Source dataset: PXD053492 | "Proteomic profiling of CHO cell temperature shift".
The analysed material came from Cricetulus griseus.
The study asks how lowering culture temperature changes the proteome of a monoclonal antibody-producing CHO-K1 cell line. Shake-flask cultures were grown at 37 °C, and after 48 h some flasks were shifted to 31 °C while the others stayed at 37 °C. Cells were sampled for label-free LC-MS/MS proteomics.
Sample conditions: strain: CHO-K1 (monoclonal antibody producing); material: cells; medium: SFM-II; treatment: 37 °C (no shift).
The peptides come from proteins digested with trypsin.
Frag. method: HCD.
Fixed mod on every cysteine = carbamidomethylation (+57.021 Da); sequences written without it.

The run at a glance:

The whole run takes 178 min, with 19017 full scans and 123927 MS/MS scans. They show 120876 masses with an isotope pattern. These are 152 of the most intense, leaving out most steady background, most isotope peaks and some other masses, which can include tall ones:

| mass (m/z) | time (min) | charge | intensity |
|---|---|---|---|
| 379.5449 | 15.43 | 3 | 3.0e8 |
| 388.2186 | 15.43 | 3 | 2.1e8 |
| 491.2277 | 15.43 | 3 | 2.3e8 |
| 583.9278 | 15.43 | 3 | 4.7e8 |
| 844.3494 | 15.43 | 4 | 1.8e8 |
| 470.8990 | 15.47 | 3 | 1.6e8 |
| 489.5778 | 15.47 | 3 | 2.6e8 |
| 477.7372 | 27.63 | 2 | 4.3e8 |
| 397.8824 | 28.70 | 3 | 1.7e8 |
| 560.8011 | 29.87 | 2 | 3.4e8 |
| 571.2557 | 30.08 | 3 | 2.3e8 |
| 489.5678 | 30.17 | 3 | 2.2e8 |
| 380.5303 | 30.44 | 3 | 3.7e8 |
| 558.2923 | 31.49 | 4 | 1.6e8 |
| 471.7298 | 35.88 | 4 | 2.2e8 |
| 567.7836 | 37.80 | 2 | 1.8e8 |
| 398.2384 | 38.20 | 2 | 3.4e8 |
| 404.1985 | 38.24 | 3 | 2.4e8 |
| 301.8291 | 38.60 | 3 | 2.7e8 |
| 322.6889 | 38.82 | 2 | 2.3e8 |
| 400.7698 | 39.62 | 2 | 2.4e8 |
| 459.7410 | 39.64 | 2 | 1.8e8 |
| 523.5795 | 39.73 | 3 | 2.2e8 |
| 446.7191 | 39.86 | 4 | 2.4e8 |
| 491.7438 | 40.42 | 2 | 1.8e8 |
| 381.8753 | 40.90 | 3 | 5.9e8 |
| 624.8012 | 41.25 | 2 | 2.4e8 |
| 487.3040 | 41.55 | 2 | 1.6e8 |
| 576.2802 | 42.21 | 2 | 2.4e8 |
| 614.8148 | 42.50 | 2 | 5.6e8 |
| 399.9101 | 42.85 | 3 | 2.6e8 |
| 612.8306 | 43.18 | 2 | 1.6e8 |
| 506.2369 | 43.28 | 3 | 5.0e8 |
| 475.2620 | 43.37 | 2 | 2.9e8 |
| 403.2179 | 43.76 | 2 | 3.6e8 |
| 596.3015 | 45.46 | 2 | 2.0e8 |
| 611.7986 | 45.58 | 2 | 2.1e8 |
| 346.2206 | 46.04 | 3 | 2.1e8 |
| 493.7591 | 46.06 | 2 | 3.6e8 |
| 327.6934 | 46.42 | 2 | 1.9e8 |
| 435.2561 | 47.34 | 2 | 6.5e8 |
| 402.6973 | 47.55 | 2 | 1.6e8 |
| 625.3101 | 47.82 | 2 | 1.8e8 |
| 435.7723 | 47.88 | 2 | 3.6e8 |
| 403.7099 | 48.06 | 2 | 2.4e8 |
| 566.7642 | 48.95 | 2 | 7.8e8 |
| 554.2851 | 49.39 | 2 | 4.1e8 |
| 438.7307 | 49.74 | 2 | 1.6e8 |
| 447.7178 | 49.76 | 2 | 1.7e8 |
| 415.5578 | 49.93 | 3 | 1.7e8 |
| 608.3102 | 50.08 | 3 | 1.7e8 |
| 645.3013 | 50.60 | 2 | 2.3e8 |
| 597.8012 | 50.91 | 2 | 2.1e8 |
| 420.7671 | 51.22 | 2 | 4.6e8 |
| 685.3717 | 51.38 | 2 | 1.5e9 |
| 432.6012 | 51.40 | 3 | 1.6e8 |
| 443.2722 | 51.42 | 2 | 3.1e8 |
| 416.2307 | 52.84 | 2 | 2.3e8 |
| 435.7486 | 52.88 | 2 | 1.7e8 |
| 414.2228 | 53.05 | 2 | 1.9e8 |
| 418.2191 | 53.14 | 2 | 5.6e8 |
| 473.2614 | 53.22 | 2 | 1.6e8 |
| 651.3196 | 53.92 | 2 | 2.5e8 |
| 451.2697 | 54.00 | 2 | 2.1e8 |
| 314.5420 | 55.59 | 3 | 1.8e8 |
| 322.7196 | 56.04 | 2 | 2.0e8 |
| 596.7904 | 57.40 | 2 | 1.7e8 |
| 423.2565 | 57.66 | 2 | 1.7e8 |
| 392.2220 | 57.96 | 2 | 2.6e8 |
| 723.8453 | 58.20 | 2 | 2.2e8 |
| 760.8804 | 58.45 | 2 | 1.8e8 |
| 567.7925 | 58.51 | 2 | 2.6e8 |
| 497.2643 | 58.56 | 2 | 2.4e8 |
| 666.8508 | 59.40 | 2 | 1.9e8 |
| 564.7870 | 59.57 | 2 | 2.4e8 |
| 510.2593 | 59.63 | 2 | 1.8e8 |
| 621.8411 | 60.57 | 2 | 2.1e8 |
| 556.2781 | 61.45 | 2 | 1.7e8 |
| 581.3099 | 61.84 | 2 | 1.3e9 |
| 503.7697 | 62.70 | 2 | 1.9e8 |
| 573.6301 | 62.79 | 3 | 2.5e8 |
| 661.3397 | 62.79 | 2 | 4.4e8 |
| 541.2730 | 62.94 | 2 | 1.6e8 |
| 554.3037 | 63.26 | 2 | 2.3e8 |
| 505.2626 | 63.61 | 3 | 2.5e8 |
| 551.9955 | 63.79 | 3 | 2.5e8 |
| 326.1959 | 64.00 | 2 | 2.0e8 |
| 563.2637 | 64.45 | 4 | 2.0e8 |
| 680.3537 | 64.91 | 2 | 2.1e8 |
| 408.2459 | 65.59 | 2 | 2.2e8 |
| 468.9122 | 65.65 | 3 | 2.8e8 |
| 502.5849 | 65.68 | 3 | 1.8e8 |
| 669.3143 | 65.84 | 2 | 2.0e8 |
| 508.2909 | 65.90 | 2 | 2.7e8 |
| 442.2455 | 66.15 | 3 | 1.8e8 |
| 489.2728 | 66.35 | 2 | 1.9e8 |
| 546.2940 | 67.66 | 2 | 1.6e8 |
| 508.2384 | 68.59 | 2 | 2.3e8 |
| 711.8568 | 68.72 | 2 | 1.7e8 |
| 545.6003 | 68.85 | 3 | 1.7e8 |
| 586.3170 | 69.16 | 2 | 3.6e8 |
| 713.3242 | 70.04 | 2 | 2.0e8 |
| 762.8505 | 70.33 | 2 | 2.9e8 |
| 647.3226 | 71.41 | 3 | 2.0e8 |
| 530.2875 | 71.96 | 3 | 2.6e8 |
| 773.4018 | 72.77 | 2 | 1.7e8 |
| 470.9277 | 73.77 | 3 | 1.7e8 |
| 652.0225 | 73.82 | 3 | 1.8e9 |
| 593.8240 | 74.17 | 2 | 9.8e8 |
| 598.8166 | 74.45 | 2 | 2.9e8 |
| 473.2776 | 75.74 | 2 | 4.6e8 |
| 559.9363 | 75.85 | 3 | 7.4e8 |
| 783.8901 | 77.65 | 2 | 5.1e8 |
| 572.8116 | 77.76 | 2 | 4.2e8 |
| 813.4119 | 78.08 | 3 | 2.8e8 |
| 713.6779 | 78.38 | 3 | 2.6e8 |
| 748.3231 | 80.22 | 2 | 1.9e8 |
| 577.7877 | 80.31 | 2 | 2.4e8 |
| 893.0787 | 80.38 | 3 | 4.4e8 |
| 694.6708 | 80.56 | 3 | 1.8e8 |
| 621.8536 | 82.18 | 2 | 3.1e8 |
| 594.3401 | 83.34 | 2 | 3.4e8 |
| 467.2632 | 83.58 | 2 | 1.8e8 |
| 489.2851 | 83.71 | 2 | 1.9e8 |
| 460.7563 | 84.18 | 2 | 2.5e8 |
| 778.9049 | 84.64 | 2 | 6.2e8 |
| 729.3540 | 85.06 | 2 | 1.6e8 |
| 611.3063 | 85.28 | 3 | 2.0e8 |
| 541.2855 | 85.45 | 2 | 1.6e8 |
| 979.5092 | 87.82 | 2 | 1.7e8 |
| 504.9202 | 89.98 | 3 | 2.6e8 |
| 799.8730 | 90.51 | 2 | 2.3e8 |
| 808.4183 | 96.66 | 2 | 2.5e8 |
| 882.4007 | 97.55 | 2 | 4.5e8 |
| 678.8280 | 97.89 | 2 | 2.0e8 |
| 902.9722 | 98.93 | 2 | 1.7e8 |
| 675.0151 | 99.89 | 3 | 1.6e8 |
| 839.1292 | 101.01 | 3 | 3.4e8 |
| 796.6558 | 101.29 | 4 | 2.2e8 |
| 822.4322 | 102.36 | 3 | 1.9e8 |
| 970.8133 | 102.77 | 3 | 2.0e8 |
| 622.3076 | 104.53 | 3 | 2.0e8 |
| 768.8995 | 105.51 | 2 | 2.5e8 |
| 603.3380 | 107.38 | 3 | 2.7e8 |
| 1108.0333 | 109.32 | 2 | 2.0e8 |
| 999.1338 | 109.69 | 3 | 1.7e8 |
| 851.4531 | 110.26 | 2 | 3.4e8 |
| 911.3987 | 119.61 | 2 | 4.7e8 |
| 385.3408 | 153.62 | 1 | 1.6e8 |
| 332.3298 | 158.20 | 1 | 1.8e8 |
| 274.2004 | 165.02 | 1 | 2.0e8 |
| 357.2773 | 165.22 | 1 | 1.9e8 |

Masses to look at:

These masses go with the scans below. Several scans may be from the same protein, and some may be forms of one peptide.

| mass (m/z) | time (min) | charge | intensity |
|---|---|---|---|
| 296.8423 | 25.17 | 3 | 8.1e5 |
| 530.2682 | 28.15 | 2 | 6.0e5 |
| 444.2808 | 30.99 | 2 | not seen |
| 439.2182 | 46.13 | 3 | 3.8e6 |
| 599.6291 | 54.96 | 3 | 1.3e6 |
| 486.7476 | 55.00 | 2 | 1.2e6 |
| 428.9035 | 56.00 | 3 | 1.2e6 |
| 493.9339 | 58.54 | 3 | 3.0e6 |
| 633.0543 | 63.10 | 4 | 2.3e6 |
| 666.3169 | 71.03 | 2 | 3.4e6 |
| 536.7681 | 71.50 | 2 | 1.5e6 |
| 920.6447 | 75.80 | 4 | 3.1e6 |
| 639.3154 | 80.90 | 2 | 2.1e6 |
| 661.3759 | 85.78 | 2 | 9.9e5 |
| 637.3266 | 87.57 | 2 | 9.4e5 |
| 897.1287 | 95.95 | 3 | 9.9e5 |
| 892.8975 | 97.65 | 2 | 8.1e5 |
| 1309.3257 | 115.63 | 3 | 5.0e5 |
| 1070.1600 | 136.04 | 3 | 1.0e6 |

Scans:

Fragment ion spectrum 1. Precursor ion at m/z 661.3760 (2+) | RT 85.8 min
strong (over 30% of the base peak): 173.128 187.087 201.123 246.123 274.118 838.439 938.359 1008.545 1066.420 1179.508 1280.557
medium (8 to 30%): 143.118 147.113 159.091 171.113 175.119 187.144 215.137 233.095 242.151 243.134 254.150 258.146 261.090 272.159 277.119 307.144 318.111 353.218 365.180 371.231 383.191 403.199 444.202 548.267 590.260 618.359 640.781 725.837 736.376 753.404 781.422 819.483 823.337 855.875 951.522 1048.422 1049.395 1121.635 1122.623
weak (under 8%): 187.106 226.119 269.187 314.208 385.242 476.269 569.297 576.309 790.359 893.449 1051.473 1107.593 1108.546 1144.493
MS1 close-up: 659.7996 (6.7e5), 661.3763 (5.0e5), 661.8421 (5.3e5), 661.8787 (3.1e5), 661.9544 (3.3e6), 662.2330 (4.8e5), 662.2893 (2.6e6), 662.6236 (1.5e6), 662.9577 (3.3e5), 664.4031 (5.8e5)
Best match: SLIGLGYTQTLR (very strong, 99%)
From: Non-selective voltage-gated ion channel VDAC3 (Vdac3, A0A3L7IDB5)
Identified fragments: 1008.545 [y9], 838.439 [y7], 201.123 [b2], 173.128 [a2], 1121.635 [y10], 951.522 [y8], 781.422 [y6], 618.359 [y5], 175.119 [y1], 353.218 [b4-H2O], 371.231 [b4], 314.208 [b3], 476.269 [y8^2]

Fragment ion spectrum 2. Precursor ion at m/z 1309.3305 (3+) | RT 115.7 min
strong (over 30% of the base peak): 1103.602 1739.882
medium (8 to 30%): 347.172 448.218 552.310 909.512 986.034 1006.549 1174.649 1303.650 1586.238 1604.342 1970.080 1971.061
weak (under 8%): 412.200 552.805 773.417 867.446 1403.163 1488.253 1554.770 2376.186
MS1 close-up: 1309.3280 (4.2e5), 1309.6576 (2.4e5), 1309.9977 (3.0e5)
Best match: QAFTPSSTMMEVFLQEKPPAVATSTAAPPPPSSPLPSK picked at isotope +1 (very weak, 35%) / QAFTPSSTMMEVFLQ[Deamidated]EKPPAVATSTAAPPPPSSPLPSK (very weak, 10%)
A deamidated peptide is hard to tell from a heavier isotope of the unmodified one.
From: Ubiquitin-associated protein 2-like isoform X29 (Ubap2l, A0A9J7JBD5), if the peptide is right
Identified fragments under the best match: 1103.602 [y11], 1006.549 [y10], 552.310 [y11^2], 347.172 [b3], 909.512 [y9], 1174.649 [y12], 448.218 [b4], 1970.080 [y21], 1403.163 [b27-NH3^2]

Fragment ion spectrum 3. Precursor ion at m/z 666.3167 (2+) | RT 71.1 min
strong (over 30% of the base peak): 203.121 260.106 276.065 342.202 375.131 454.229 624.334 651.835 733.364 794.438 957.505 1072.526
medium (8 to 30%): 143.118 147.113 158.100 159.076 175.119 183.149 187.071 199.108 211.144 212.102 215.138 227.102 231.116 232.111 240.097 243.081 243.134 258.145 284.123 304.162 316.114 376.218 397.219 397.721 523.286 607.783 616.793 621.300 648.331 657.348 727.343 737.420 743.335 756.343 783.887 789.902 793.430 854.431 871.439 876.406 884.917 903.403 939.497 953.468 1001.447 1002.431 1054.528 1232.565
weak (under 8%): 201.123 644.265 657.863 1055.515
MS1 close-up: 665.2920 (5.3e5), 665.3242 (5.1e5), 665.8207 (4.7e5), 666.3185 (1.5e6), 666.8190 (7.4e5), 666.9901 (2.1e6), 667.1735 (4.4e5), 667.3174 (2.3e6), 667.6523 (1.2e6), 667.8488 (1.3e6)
Best match: VCDYGLTFTQK (very strong, 99%)
From: Non-selective voltage-gated ion channel VDAC3 (Vdac3, A0A3L7IDB5)
Identified fragments: 1072.526 [y9], 794.438 [y7], 260.106 [b2], 957.505 [y8], 276.065 [internal CD], 624.334 [y5], 375.131 [b3], 376.218 [y3], 232.111 [a2], 1232.565 [y10], 147.113 [y1], 523.286 [y4], 304.162 [y5-NH3^2], 737.420 [y6], 258.145 [y2-NH3], 215.138 [internal LT], 939.497 [y8-H2O], 616.793 [y10^2], 397.721 [y7^2], 607.783 [y10-H2O^2], 1054.528 [y9-H2O], 1055.515 [y9-NH3]

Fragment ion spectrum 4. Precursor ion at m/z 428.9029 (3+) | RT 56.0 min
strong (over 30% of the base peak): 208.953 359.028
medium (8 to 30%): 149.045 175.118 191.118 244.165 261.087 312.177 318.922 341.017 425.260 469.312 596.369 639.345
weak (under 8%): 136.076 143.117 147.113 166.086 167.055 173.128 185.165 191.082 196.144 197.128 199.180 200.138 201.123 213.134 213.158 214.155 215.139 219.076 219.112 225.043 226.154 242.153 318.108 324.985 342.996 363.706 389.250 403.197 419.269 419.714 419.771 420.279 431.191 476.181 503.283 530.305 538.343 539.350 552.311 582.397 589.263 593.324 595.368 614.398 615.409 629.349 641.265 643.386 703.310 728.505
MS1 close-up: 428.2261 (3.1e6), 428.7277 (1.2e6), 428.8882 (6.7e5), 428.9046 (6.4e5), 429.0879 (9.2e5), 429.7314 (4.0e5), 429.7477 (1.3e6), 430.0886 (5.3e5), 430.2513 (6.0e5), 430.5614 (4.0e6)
Best match: VM[Oxidation]DNLNLPKPK (strong, 90%)
From: Persulfide dioxygenase ETHE1, mitochondrial (Ethe1, A0A8C2LC08)
Identified fragments: 244.165 [y2], 469.312 [y4], 226.154 [y2-H2O], 147.113 [y1], 476.181 [b4], 589.263 [b5], 593.324 [y10^2], 703.310 [b6], 582.397 [y5]

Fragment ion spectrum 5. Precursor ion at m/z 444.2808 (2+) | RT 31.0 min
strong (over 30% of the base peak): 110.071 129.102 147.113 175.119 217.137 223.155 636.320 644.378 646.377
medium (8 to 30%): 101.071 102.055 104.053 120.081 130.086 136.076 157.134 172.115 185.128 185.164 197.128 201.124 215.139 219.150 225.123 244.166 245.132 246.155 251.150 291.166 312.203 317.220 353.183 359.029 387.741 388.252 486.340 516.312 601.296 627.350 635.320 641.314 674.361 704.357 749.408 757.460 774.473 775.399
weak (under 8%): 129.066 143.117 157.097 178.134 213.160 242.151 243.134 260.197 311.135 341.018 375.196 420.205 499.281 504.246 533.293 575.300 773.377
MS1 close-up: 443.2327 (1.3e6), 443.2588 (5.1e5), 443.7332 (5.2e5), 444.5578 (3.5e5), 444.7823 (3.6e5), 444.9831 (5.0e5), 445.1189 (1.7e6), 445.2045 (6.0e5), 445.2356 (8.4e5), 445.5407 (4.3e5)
Best match: IKLIEGSK (strong, 90%)
From: Serine/arginine-rich splicing factor 5 (Srsf5, A0A9J7G145)
Identified fragments: 129.102 [y1-H2O], 646.377 [y6], 147.113 [y1], 130.086 [y1-NH3], 102.055 [immonium E], 291.166 [y3], 774.473 [y7], 387.741 [y7^2], 533.293 [y5], 420.205 [y4]

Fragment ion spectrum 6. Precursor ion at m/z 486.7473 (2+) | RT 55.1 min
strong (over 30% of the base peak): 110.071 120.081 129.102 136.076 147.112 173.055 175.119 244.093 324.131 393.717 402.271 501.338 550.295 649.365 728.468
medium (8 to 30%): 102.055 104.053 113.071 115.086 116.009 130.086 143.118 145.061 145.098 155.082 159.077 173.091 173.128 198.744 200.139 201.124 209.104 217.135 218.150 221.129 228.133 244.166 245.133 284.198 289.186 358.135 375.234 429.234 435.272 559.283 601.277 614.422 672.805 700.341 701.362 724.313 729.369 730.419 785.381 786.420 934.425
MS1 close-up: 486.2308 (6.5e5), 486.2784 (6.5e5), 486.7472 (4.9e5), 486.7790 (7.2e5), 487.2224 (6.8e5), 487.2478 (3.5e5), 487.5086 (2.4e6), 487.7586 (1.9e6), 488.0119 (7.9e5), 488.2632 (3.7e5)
Best match: DAHVDFLR (very strong, 99%)
From: Integrator complex subunit 13 (Ints13, A0A8C2MF10)
Identified fragments: 110.071 [immonium H], 393.717 [y6^2], 649.365 [y5], 120.081 [immonium F], 324.131 [b3], 175.119 [y1], 550.295 [y4], 435.272 [y3], 159.077 [a2], 786.420 [y6], 429.234 [y7^2]

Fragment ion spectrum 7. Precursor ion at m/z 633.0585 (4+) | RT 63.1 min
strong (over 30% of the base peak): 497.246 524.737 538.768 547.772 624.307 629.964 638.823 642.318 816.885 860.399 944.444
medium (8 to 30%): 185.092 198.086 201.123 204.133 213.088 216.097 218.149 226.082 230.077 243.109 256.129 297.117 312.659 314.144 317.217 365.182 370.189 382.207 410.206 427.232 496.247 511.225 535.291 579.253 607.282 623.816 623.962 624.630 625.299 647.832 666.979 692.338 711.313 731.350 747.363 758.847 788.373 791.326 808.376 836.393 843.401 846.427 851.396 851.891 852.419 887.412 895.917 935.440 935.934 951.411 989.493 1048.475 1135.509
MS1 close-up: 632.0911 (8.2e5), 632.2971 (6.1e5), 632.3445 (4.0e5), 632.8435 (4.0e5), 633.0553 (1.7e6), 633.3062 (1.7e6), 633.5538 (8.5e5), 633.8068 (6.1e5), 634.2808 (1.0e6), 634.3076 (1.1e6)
Best match: QNAISQPASGNTFSHHSMVSMLGK (strong, 90%)
From: Ubiquitin-associated protein 2-like isoform X29 (Ubap2l, A0A9J7JBD5)
Identified fragments: 860.399 [y16^2], 944.444 [y18^2], 624.307 [b6-H2O], 642.318 [b6], 629.964 [y18^3], 816.885 [y15^2], 852.419 [y8], 895.917 [y17^2], 314.144 [b3], 204.133 [y2], 427.232 [b4], 935.934 [y18-NH3^2], 216.097 [internal SQ], 625.299 [b6-NH3], 989.493 [y9], 297.117 [b3-NH3], 496.247 [b5-H2O], 317.217 [y3], 410.206 [b4-NH3], 851.891 [y16-NH3^2], 788.373 [y14^2], 935.440 [y18-H2O^2], 731.350 [y13^2], 535.291 [y5], 851.396 [y16-H2O^2], 243.109 [b2], 226.082 [b2-NH3], 201.123 [internal IS], 256.129 [internal PAS], 887.412 [y17-NH3^2], 198.086 [internal SQ-H2O], 808.376 [y15-NH3^2]

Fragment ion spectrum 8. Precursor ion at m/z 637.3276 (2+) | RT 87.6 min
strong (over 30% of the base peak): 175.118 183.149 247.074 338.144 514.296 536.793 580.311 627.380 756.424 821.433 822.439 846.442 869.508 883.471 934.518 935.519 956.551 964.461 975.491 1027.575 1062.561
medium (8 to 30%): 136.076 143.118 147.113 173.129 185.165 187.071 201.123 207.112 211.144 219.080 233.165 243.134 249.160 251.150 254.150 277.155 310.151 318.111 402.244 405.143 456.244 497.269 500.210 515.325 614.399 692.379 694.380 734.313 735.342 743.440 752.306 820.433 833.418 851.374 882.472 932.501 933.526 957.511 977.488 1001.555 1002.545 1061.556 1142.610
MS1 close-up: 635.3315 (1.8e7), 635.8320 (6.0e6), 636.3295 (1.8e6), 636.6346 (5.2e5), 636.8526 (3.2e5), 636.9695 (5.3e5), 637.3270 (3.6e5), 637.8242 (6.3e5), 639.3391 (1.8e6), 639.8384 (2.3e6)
Best match: MDASLEIPLER (very strong, 99%)
From: Integrator complex subunit 13 (Ints13, A0A8C2MF10)
Identified fragments: 756.424 [y6], 514.296 [y4], 247.074 [b2], 627.380 [y5], 869.508 [y7], 175.118 [y1], 1027.575 [y9], 1142.610 [y10], 318.111 [b3], 497.269 [y4-NH3], 405.143 [b4], 219.080 [a2]

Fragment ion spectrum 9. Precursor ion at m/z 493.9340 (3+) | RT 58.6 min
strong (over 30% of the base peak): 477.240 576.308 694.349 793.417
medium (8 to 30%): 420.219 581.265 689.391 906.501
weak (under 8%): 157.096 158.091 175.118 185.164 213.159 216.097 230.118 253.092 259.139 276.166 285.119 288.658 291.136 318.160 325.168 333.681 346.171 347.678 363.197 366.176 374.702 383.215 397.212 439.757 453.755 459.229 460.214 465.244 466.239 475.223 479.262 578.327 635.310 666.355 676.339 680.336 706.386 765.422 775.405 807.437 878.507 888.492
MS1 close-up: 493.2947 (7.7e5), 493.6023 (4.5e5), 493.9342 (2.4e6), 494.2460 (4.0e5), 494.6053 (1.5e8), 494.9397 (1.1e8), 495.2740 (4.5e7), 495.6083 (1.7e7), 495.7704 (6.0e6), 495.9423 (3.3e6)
Best match: FFAPLLPVGFEDK (weak, 45%)
From: Beta-mannosidase (LOC103159932, A0A9J7F6B2), if the peptide is right
Identified fragments: 576.308 [b5], 689.391 [b6], 366.176 [b3]

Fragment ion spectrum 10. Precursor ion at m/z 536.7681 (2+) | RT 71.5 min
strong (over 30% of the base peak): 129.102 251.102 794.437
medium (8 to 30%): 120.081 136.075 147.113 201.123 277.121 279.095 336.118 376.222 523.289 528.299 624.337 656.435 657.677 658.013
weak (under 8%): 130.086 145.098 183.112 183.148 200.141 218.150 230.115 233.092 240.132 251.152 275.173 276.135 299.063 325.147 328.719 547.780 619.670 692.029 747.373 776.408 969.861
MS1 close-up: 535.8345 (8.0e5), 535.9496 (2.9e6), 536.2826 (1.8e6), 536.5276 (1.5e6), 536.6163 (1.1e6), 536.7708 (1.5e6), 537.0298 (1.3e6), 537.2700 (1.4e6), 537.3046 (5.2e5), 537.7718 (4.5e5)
Relative to scan 3, this peptide measures about 259.10 Da lighter. The peaks in common include that scan's y1, y3, y4, y5 and y7.
Best match: DYGLTFTQK (very strong, 99%)
From: Non-selective voltage-gated ion channel VDAC3 (Vdac3, A0A3L7IDB5)
Identified fragments: 251.102 [a2], 794.437 [y7], 129.102 [y1-H2O], 624.337 [y5], 136.075 [immonium Y], 147.113 [y1], 279.095 [b2], 120.081 [immonium F], 336.118 [b3], 523.289 [y4], 376.222 [y3], 130.086 [y1-NH3], 275.173 [y2], 230.115 [internal TQ]

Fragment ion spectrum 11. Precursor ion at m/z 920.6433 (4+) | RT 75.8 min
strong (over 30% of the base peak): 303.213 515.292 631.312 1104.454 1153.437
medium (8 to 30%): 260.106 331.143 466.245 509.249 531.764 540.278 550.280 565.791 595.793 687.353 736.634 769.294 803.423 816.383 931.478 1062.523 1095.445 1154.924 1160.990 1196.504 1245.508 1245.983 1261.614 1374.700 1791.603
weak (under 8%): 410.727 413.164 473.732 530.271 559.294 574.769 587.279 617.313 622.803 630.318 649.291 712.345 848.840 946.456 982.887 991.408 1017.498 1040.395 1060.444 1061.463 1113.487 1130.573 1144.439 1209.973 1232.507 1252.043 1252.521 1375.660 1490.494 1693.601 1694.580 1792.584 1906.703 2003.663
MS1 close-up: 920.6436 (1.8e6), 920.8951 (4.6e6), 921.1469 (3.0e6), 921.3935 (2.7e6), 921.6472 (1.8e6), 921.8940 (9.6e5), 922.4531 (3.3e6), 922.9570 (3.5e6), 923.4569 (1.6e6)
Best match: MLPHAPGVQMQAIPEDAVHEES[Phospho]GDEDGEDPDKR (strong, 90%)
From: Histone deacetylase 2 (Hdac2, A0A9J7FE54)
Identified fragments: 1104.454 [y20-H3PO4^2], 1153.437 [y20^2], 631.312 [b12^2], 515.292 [y4], 303.213 [y2], 931.478 [b9], 595.793 [b11^2], 1261.614 [b12], 769.294 [y20^3], 466.245 [b9^2], 816.383 [y7], 803.423 [b8], 550.280 [b5], 1062.523 [b10], 1196.504 [y22-H3PO4^2], 1160.990 [y21-H3PO4^2], 1374.700 [b13], 531.764 [b10^2], 260.106 [internal QM], 1245.508 [y22^2], 331.143 [internal MQA], 622.803 [b12-NH3^2], 559.294 [internal PHAPGV], 1209.973 [y21^2], 1144.439 [y20-H2O^2], 630.318 [y5], 848.840 [y15-H3PO4^2], 1060.444 [y9], 991.408 [y18-H3PO4^2], 413.164 [internal PEDA], 649.291 [internal PEDAVH], 1040.395 [y18^2], 1232.507 [y11], 587.279 [b11-NH3^2]

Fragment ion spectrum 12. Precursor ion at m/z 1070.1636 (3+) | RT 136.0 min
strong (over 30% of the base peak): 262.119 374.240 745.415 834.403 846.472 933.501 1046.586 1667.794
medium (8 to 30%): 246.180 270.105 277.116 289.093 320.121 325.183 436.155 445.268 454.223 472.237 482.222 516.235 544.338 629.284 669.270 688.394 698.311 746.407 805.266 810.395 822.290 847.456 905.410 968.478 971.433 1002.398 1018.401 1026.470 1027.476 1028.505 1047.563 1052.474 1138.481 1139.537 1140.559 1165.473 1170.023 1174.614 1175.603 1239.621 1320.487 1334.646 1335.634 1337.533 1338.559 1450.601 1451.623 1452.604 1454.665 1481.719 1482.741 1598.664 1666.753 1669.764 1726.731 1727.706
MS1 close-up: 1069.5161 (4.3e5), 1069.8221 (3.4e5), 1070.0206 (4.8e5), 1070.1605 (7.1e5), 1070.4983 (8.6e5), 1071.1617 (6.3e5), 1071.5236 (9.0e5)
Best match: FNVGEDCPVFDGLFEFCQLSTGGSVAGAVK picked at isotope +1 (strong, 85%) / FNVGEDCPVFDGLFEFCQ[Deamidated]LSTGGSVAGAVK (very weak, 5%)
A deamidated peptide is hard to tell from a heavier isotope of the unmodified one.
From: Histone deacetylase 2 (Hdac2, A0A9J7FE54)
Identified fragments under the best match: 933.501 [y11], 745.415 [y9], 1046.586 [y12], 846.472 [y10], 374.240 [y4], 262.119 [b2], 805.266 [b7-NH3], 445.268 [y5], 1337.533 [b12], 1334.646 [y14], 1450.601 [b13], 688.394 [y8], 246.180 [y2], 544.338 [y6], 1481.719 [y15], 1174.614 [y13], 1165.473 [b10], 1726.731 [b15], 822.290 [b7], 320.121 [internal FDG], 1320.487 [b12-NH3]

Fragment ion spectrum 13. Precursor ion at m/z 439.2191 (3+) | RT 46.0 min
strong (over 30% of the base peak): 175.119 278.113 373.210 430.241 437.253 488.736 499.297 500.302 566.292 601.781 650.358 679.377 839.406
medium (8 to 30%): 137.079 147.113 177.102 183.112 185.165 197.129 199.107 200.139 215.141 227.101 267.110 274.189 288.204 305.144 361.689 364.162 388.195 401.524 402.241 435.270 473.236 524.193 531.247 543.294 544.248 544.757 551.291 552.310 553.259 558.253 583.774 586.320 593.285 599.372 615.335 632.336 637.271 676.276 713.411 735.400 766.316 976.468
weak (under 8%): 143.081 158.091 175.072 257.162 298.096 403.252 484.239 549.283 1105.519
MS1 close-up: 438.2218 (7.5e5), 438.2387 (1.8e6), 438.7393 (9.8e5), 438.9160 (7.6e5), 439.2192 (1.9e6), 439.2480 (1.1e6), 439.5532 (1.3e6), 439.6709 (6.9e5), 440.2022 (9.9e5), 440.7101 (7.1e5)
Best match: LPEHCIEYVR (very strong, 99%)
From: NEDD8-activating enzyme E1 catalytic subunit (Uba3, A0A8C2MVW7)
Identified fragments: 601.781 [y9^2], 488.736 [y7^2], 839.406 [y6], 566.292 [y4], 175.119 [y1], 437.253 [y3], 679.377 [y5], 401.524 [y9^3], 976.468 [y7], 524.193 [internal PEHC], 544.248 [y8-H2O^2], 274.189 [y2], 364.162 [internal PEH], 553.259 [y8^2], 766.316 [internal PEHCIE], 637.271 [b5], 1105.519 [y8], 158.091 [y1-NH3], 257.162 [y2-NH3]

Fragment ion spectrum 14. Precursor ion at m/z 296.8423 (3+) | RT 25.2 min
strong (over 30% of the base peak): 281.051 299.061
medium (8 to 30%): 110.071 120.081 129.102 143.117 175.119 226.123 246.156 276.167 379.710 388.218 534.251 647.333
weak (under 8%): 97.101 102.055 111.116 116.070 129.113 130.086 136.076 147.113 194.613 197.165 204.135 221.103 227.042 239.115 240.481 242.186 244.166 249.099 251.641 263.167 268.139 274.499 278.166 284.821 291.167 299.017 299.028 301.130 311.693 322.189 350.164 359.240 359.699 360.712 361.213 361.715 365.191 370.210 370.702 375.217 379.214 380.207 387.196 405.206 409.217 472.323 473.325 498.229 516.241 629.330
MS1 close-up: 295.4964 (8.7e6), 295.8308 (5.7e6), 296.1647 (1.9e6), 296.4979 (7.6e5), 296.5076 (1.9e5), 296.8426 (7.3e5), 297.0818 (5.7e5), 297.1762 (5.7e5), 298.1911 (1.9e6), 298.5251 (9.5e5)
Best match: LKLEETR (very strong, 99%)
From: Telomere length and silencing protein 1 homolog isoform X2 (C6H9orf78, G3IGZ6)
Identified fragments: 388.218 [y6^2], 647.333 [y5], 276.167 [y2], 175.119 [y1], 534.251 [y4], 379.710 [y6-NH3^2], 379.214 [y6-H2O^2], 405.206 [y3], 102.055 [immonium E], 516.241 [y4-H2O], 387.196 [y3-H2O], 291.167 [prec-NH3^3], 242.186 [b2], 129.113 [immonium R], 629.330 [y5-H2O]

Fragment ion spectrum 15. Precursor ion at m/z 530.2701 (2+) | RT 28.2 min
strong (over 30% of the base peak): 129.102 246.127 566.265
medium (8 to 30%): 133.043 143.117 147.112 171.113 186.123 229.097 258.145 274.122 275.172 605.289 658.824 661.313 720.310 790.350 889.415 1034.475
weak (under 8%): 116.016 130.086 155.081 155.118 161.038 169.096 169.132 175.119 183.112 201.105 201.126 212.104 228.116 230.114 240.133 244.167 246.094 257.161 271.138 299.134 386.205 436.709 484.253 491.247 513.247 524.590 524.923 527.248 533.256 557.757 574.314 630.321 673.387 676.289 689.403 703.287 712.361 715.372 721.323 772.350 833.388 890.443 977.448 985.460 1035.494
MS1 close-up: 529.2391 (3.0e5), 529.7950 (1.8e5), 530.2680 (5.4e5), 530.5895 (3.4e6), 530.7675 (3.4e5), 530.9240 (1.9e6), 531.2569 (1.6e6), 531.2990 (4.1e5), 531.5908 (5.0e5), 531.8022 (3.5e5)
Best match: GIVEQEEQK (very strong, 99%)
From: Telomere length and silencing protein 1 homolog isoform X2 (C6H9orf78, G3IGZ6)
Identified fragments: 129.102 [y1-H2O], 143.117 [a2], 889.415 [y7], 147.112 [y1], 790.350 [y6], 171.113 [b2], 275.172 [y2], 258.145 [y2-NH3], 661.313 [y5], 130.086 [y1-NH3], 257.161 [y2-H2O], 436.709 [y7-NH3^2], 386.205 [y3-H2O], 533.256 [y4], 772.350 [y6-H2O]
Probably co-isolated: CIGKPGGSLDNSEQK (3+), giving 274.122 [b2], 491.247 [y4], 605.289 [y5], 720.310 [y6], 977.448 [y9], 1034.475 [y10]

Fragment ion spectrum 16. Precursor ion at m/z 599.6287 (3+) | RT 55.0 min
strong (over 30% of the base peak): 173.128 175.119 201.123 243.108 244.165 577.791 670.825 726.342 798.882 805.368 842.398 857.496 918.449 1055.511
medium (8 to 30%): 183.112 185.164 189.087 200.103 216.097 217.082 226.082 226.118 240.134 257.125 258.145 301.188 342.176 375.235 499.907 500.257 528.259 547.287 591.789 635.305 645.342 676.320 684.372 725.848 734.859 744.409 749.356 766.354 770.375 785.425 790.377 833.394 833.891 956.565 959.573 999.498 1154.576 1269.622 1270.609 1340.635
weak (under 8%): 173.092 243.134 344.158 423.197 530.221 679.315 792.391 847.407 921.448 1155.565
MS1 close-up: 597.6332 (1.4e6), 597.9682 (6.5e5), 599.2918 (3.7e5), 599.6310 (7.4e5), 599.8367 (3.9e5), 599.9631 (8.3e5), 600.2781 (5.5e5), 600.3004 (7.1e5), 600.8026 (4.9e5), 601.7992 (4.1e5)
Best match: LSGAQADVHIEEGDSIR (very strong, 99%)
From: Persulfide dioxygenase ETHE1, mitochondrial (Ethe1, A0A8C2LC08)
Identified fragments: 842.398 [y16^2], 798.882 [y15^2], 918.449 [y8], 1055.511 [y9], 173.128 [a2], 805.368 [y7], 726.342 [y13-NH3^2], 670.825 [y12^2], 201.123 [b2], 577.791 [y10^2], 175.119 [y1], 528.259 [y9^2], 770.375 [y14^2], 676.320 [y6], 734.859 [y13^2], 375.235 [y3], 1154.576 [y10], 833.891 [y16-NH3^2], 1269.622 [y11], 547.287 [y5], 240.134 [b3-H2O], 725.848 [y13-H2O^2], 833.394 [y16-H2O^2], 1340.635 [y12], 790.377 [y15-NH3^2], 635.305 [y11^2], 258.145 [b3], 200.103 [internal AQ], 257.125 [internal GAQ], 216.097 [internal SGA], 183.112 [b2-H2O], 344.158 [internal SGAQ], 423.197 [internal ADVH], 243.134 [internal IE]
Probably co-isolated: NQVLVFVHSR (2+), giving 243.108 [b2], 342.176 [b3], 645.342 [y5], 744.409 [y6], 857.496 [y7], 956.565 [y8]

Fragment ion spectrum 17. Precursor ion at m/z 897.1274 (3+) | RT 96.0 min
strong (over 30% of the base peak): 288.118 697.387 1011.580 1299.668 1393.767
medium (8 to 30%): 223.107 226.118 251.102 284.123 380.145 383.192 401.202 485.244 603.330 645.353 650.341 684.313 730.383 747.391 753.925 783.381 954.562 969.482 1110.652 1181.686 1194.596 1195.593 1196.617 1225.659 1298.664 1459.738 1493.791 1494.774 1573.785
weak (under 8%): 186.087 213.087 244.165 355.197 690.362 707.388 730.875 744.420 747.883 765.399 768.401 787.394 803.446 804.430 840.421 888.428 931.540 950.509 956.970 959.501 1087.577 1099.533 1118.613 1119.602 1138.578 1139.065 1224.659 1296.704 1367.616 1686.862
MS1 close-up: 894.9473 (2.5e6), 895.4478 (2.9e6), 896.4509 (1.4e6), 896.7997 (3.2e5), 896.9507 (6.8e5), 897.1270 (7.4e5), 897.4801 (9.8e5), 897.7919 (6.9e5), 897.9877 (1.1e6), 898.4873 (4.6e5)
Best match: AVDEGYGVIVLNPNENYIEVEKPK (weak, 60%)
From: Cotranscriptional regulator FAM172A isoform X6 (LOC100752273, A0A9J7FHD4), if the peptide is right
Identified fragments: 1459.738 [y12], 1573.785 [y13], 787.394 [y13^2], 1119.602 [y9], 244.165 [y2], 1686.862 [y14], 840.421 [y22^3]
Probably co-isolated: SAELPDAVGPIVQLQEK (2+), giving 288.118 [b3], 401.202 [b4], 645.353 [y5], 744.420 [y6], 954.562 [y8], 1011.580 [y9], 1110.652 [y10], 1181.686 [y11], 1393.767 [y13]

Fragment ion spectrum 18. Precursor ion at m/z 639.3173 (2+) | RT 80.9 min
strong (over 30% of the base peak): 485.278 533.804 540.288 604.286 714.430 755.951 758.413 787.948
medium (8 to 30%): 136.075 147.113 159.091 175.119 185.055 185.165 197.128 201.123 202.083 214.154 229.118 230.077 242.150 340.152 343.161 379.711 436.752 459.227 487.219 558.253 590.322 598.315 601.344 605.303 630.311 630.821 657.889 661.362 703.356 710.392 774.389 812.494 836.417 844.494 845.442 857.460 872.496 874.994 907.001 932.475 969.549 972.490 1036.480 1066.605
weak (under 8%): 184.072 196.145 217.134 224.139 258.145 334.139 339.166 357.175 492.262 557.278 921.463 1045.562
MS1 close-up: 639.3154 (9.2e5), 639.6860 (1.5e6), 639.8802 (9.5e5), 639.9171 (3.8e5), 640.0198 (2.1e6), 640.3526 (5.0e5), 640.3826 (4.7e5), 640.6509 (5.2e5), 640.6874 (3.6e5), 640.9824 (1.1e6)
Best match: QIDFAVPANM[Oxidation]R (very strong, 99%)
From: Persulfide dioxygenase ETHE1, mitochondrial (Ethe1, A0A8C2LC08)
Identified fragments: 604.286 [y5], 540.288 [y5-CH4SO], 214.154 [a2], 972.490 [y9-CH4SO], 1036.480 [y9], 703.356 [y6], 774.389 [y7], 630.311 [prec-H2O^2], 487.219 [b4-NH3], 558.253 [b5-NH3], 710.392 [y7-CH4SO], 242.150 [b2], 175.119 [y1], 857.460 [y8-CH4SO], 340.152 [b3-NH3], 357.175 [b3], 557.278 [b5-H2O], 921.463 [y8], 339.166 [b3-H2O], 224.139 [b2-H2O], 334.139 [internal DFA]

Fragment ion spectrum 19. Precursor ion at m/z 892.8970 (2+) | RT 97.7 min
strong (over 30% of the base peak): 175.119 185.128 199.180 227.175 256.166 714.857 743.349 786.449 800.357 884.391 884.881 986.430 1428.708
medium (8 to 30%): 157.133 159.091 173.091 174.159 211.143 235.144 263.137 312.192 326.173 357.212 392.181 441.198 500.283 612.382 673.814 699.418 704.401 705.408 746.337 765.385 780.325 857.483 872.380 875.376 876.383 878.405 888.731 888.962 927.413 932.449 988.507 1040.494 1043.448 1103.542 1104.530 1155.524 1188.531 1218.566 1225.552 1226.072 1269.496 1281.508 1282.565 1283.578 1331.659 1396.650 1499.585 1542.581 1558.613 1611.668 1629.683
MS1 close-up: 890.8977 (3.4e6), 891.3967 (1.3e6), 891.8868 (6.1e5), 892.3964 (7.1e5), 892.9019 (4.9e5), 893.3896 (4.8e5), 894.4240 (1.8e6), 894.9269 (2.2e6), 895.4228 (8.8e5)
Best match: unknown

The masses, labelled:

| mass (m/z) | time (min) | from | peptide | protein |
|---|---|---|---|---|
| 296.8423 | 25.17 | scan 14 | LKLEETR | C6H9orf78 |
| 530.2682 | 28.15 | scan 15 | GIVEQEEQK | C6H9orf78 |
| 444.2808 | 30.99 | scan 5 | IKLIEGSK | Srsf5 |
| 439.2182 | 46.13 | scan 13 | LPEHCIEYVR | Uba3 |
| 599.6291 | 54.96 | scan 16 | LSGAQADVHIEEGDSIR | Ethe1 |
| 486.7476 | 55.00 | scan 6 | DAHVDFLR | Ints13 |
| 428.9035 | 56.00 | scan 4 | VM[Oxidation]DNLNLPKPK | Ethe1 |
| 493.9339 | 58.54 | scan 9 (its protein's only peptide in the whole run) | FFAPLLPVGFEDK (only a guess) | Beta-mannosidase (A0A9J7F6B2), if the peptide is right (rests on one peptide) |
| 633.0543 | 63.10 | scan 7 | QNAISQPASGNTFSHHSMVSMLGK | Ubap2l |
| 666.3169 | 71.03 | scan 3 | VCDYGLTFTQK | Vdac3 |
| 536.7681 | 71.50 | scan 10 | DYGLTFTQK | Vdac3 |
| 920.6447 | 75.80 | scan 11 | MLPHAPGVQMQAIPEDAVHEES[Phospho]GDEDGEDPDKR | Hdac2 |
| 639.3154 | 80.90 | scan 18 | QIDFAVPANM[Oxidation]R | Ethe1 |
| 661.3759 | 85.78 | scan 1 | SLIGLGYTQTLR | Vdac3 |
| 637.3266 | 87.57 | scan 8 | MDASLEIPLER | Ints13 |
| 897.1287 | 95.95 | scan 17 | AVDEGYGVIVLNPNENYIEVEKPK (uncertain) | Cotranscriptional regulator FAM172A isoform X6 (A0A9J7FHD4), if the peptide is right |
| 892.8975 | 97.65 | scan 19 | unknown | - |
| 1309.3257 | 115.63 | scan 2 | QAFTPSSTMMEVFLQEKPPAVATSTAAPPPPSSPLPSK picked at isotope +1 (only a guess) | Ubap2l, if the peptide is right |
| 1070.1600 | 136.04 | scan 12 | FNVGEDCPVFDGLFEFCQLSTGGSVAGAVK picked at isotope +1 | Hdac2 |

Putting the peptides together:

- Scans 1, 3 and 10: 3 peptides of Non-selective voltage-gated ion channel VDAC3 (Vdac3, A0A3L7IDB5). These scans cover residues 64-74 and 241-252 of its 283 residues.
- Scans 4, 16 and 18: 3 peptides of Persulfide dioxygenase ETHE1, mitochondrial (Ethe1, A0A8C2LC08). These scans cover residues 105-121 and 225-246 of its 254 residues.
- Scans 6 and 8: 2 peptides of Integrator complex subunit 13 (Ints13, A0A8C2MF10). These scans cover residues 288-295 and 437-447 of its 732 residues.
- Scans 11 and 12: 2 peptides of Histone deacetylase 2 (Hdac2, A0A9J7FE54). These scans cover residues 95-124 and 373-405 of its 488 residues.
- Scans 14 and 15: 2 peptides of Telomere length and silencing protein 1 homolog isoform X2 (C6H9orf78, G3IGZ6). These scans cover residues 29-35 and 128-136 of its 289 residues.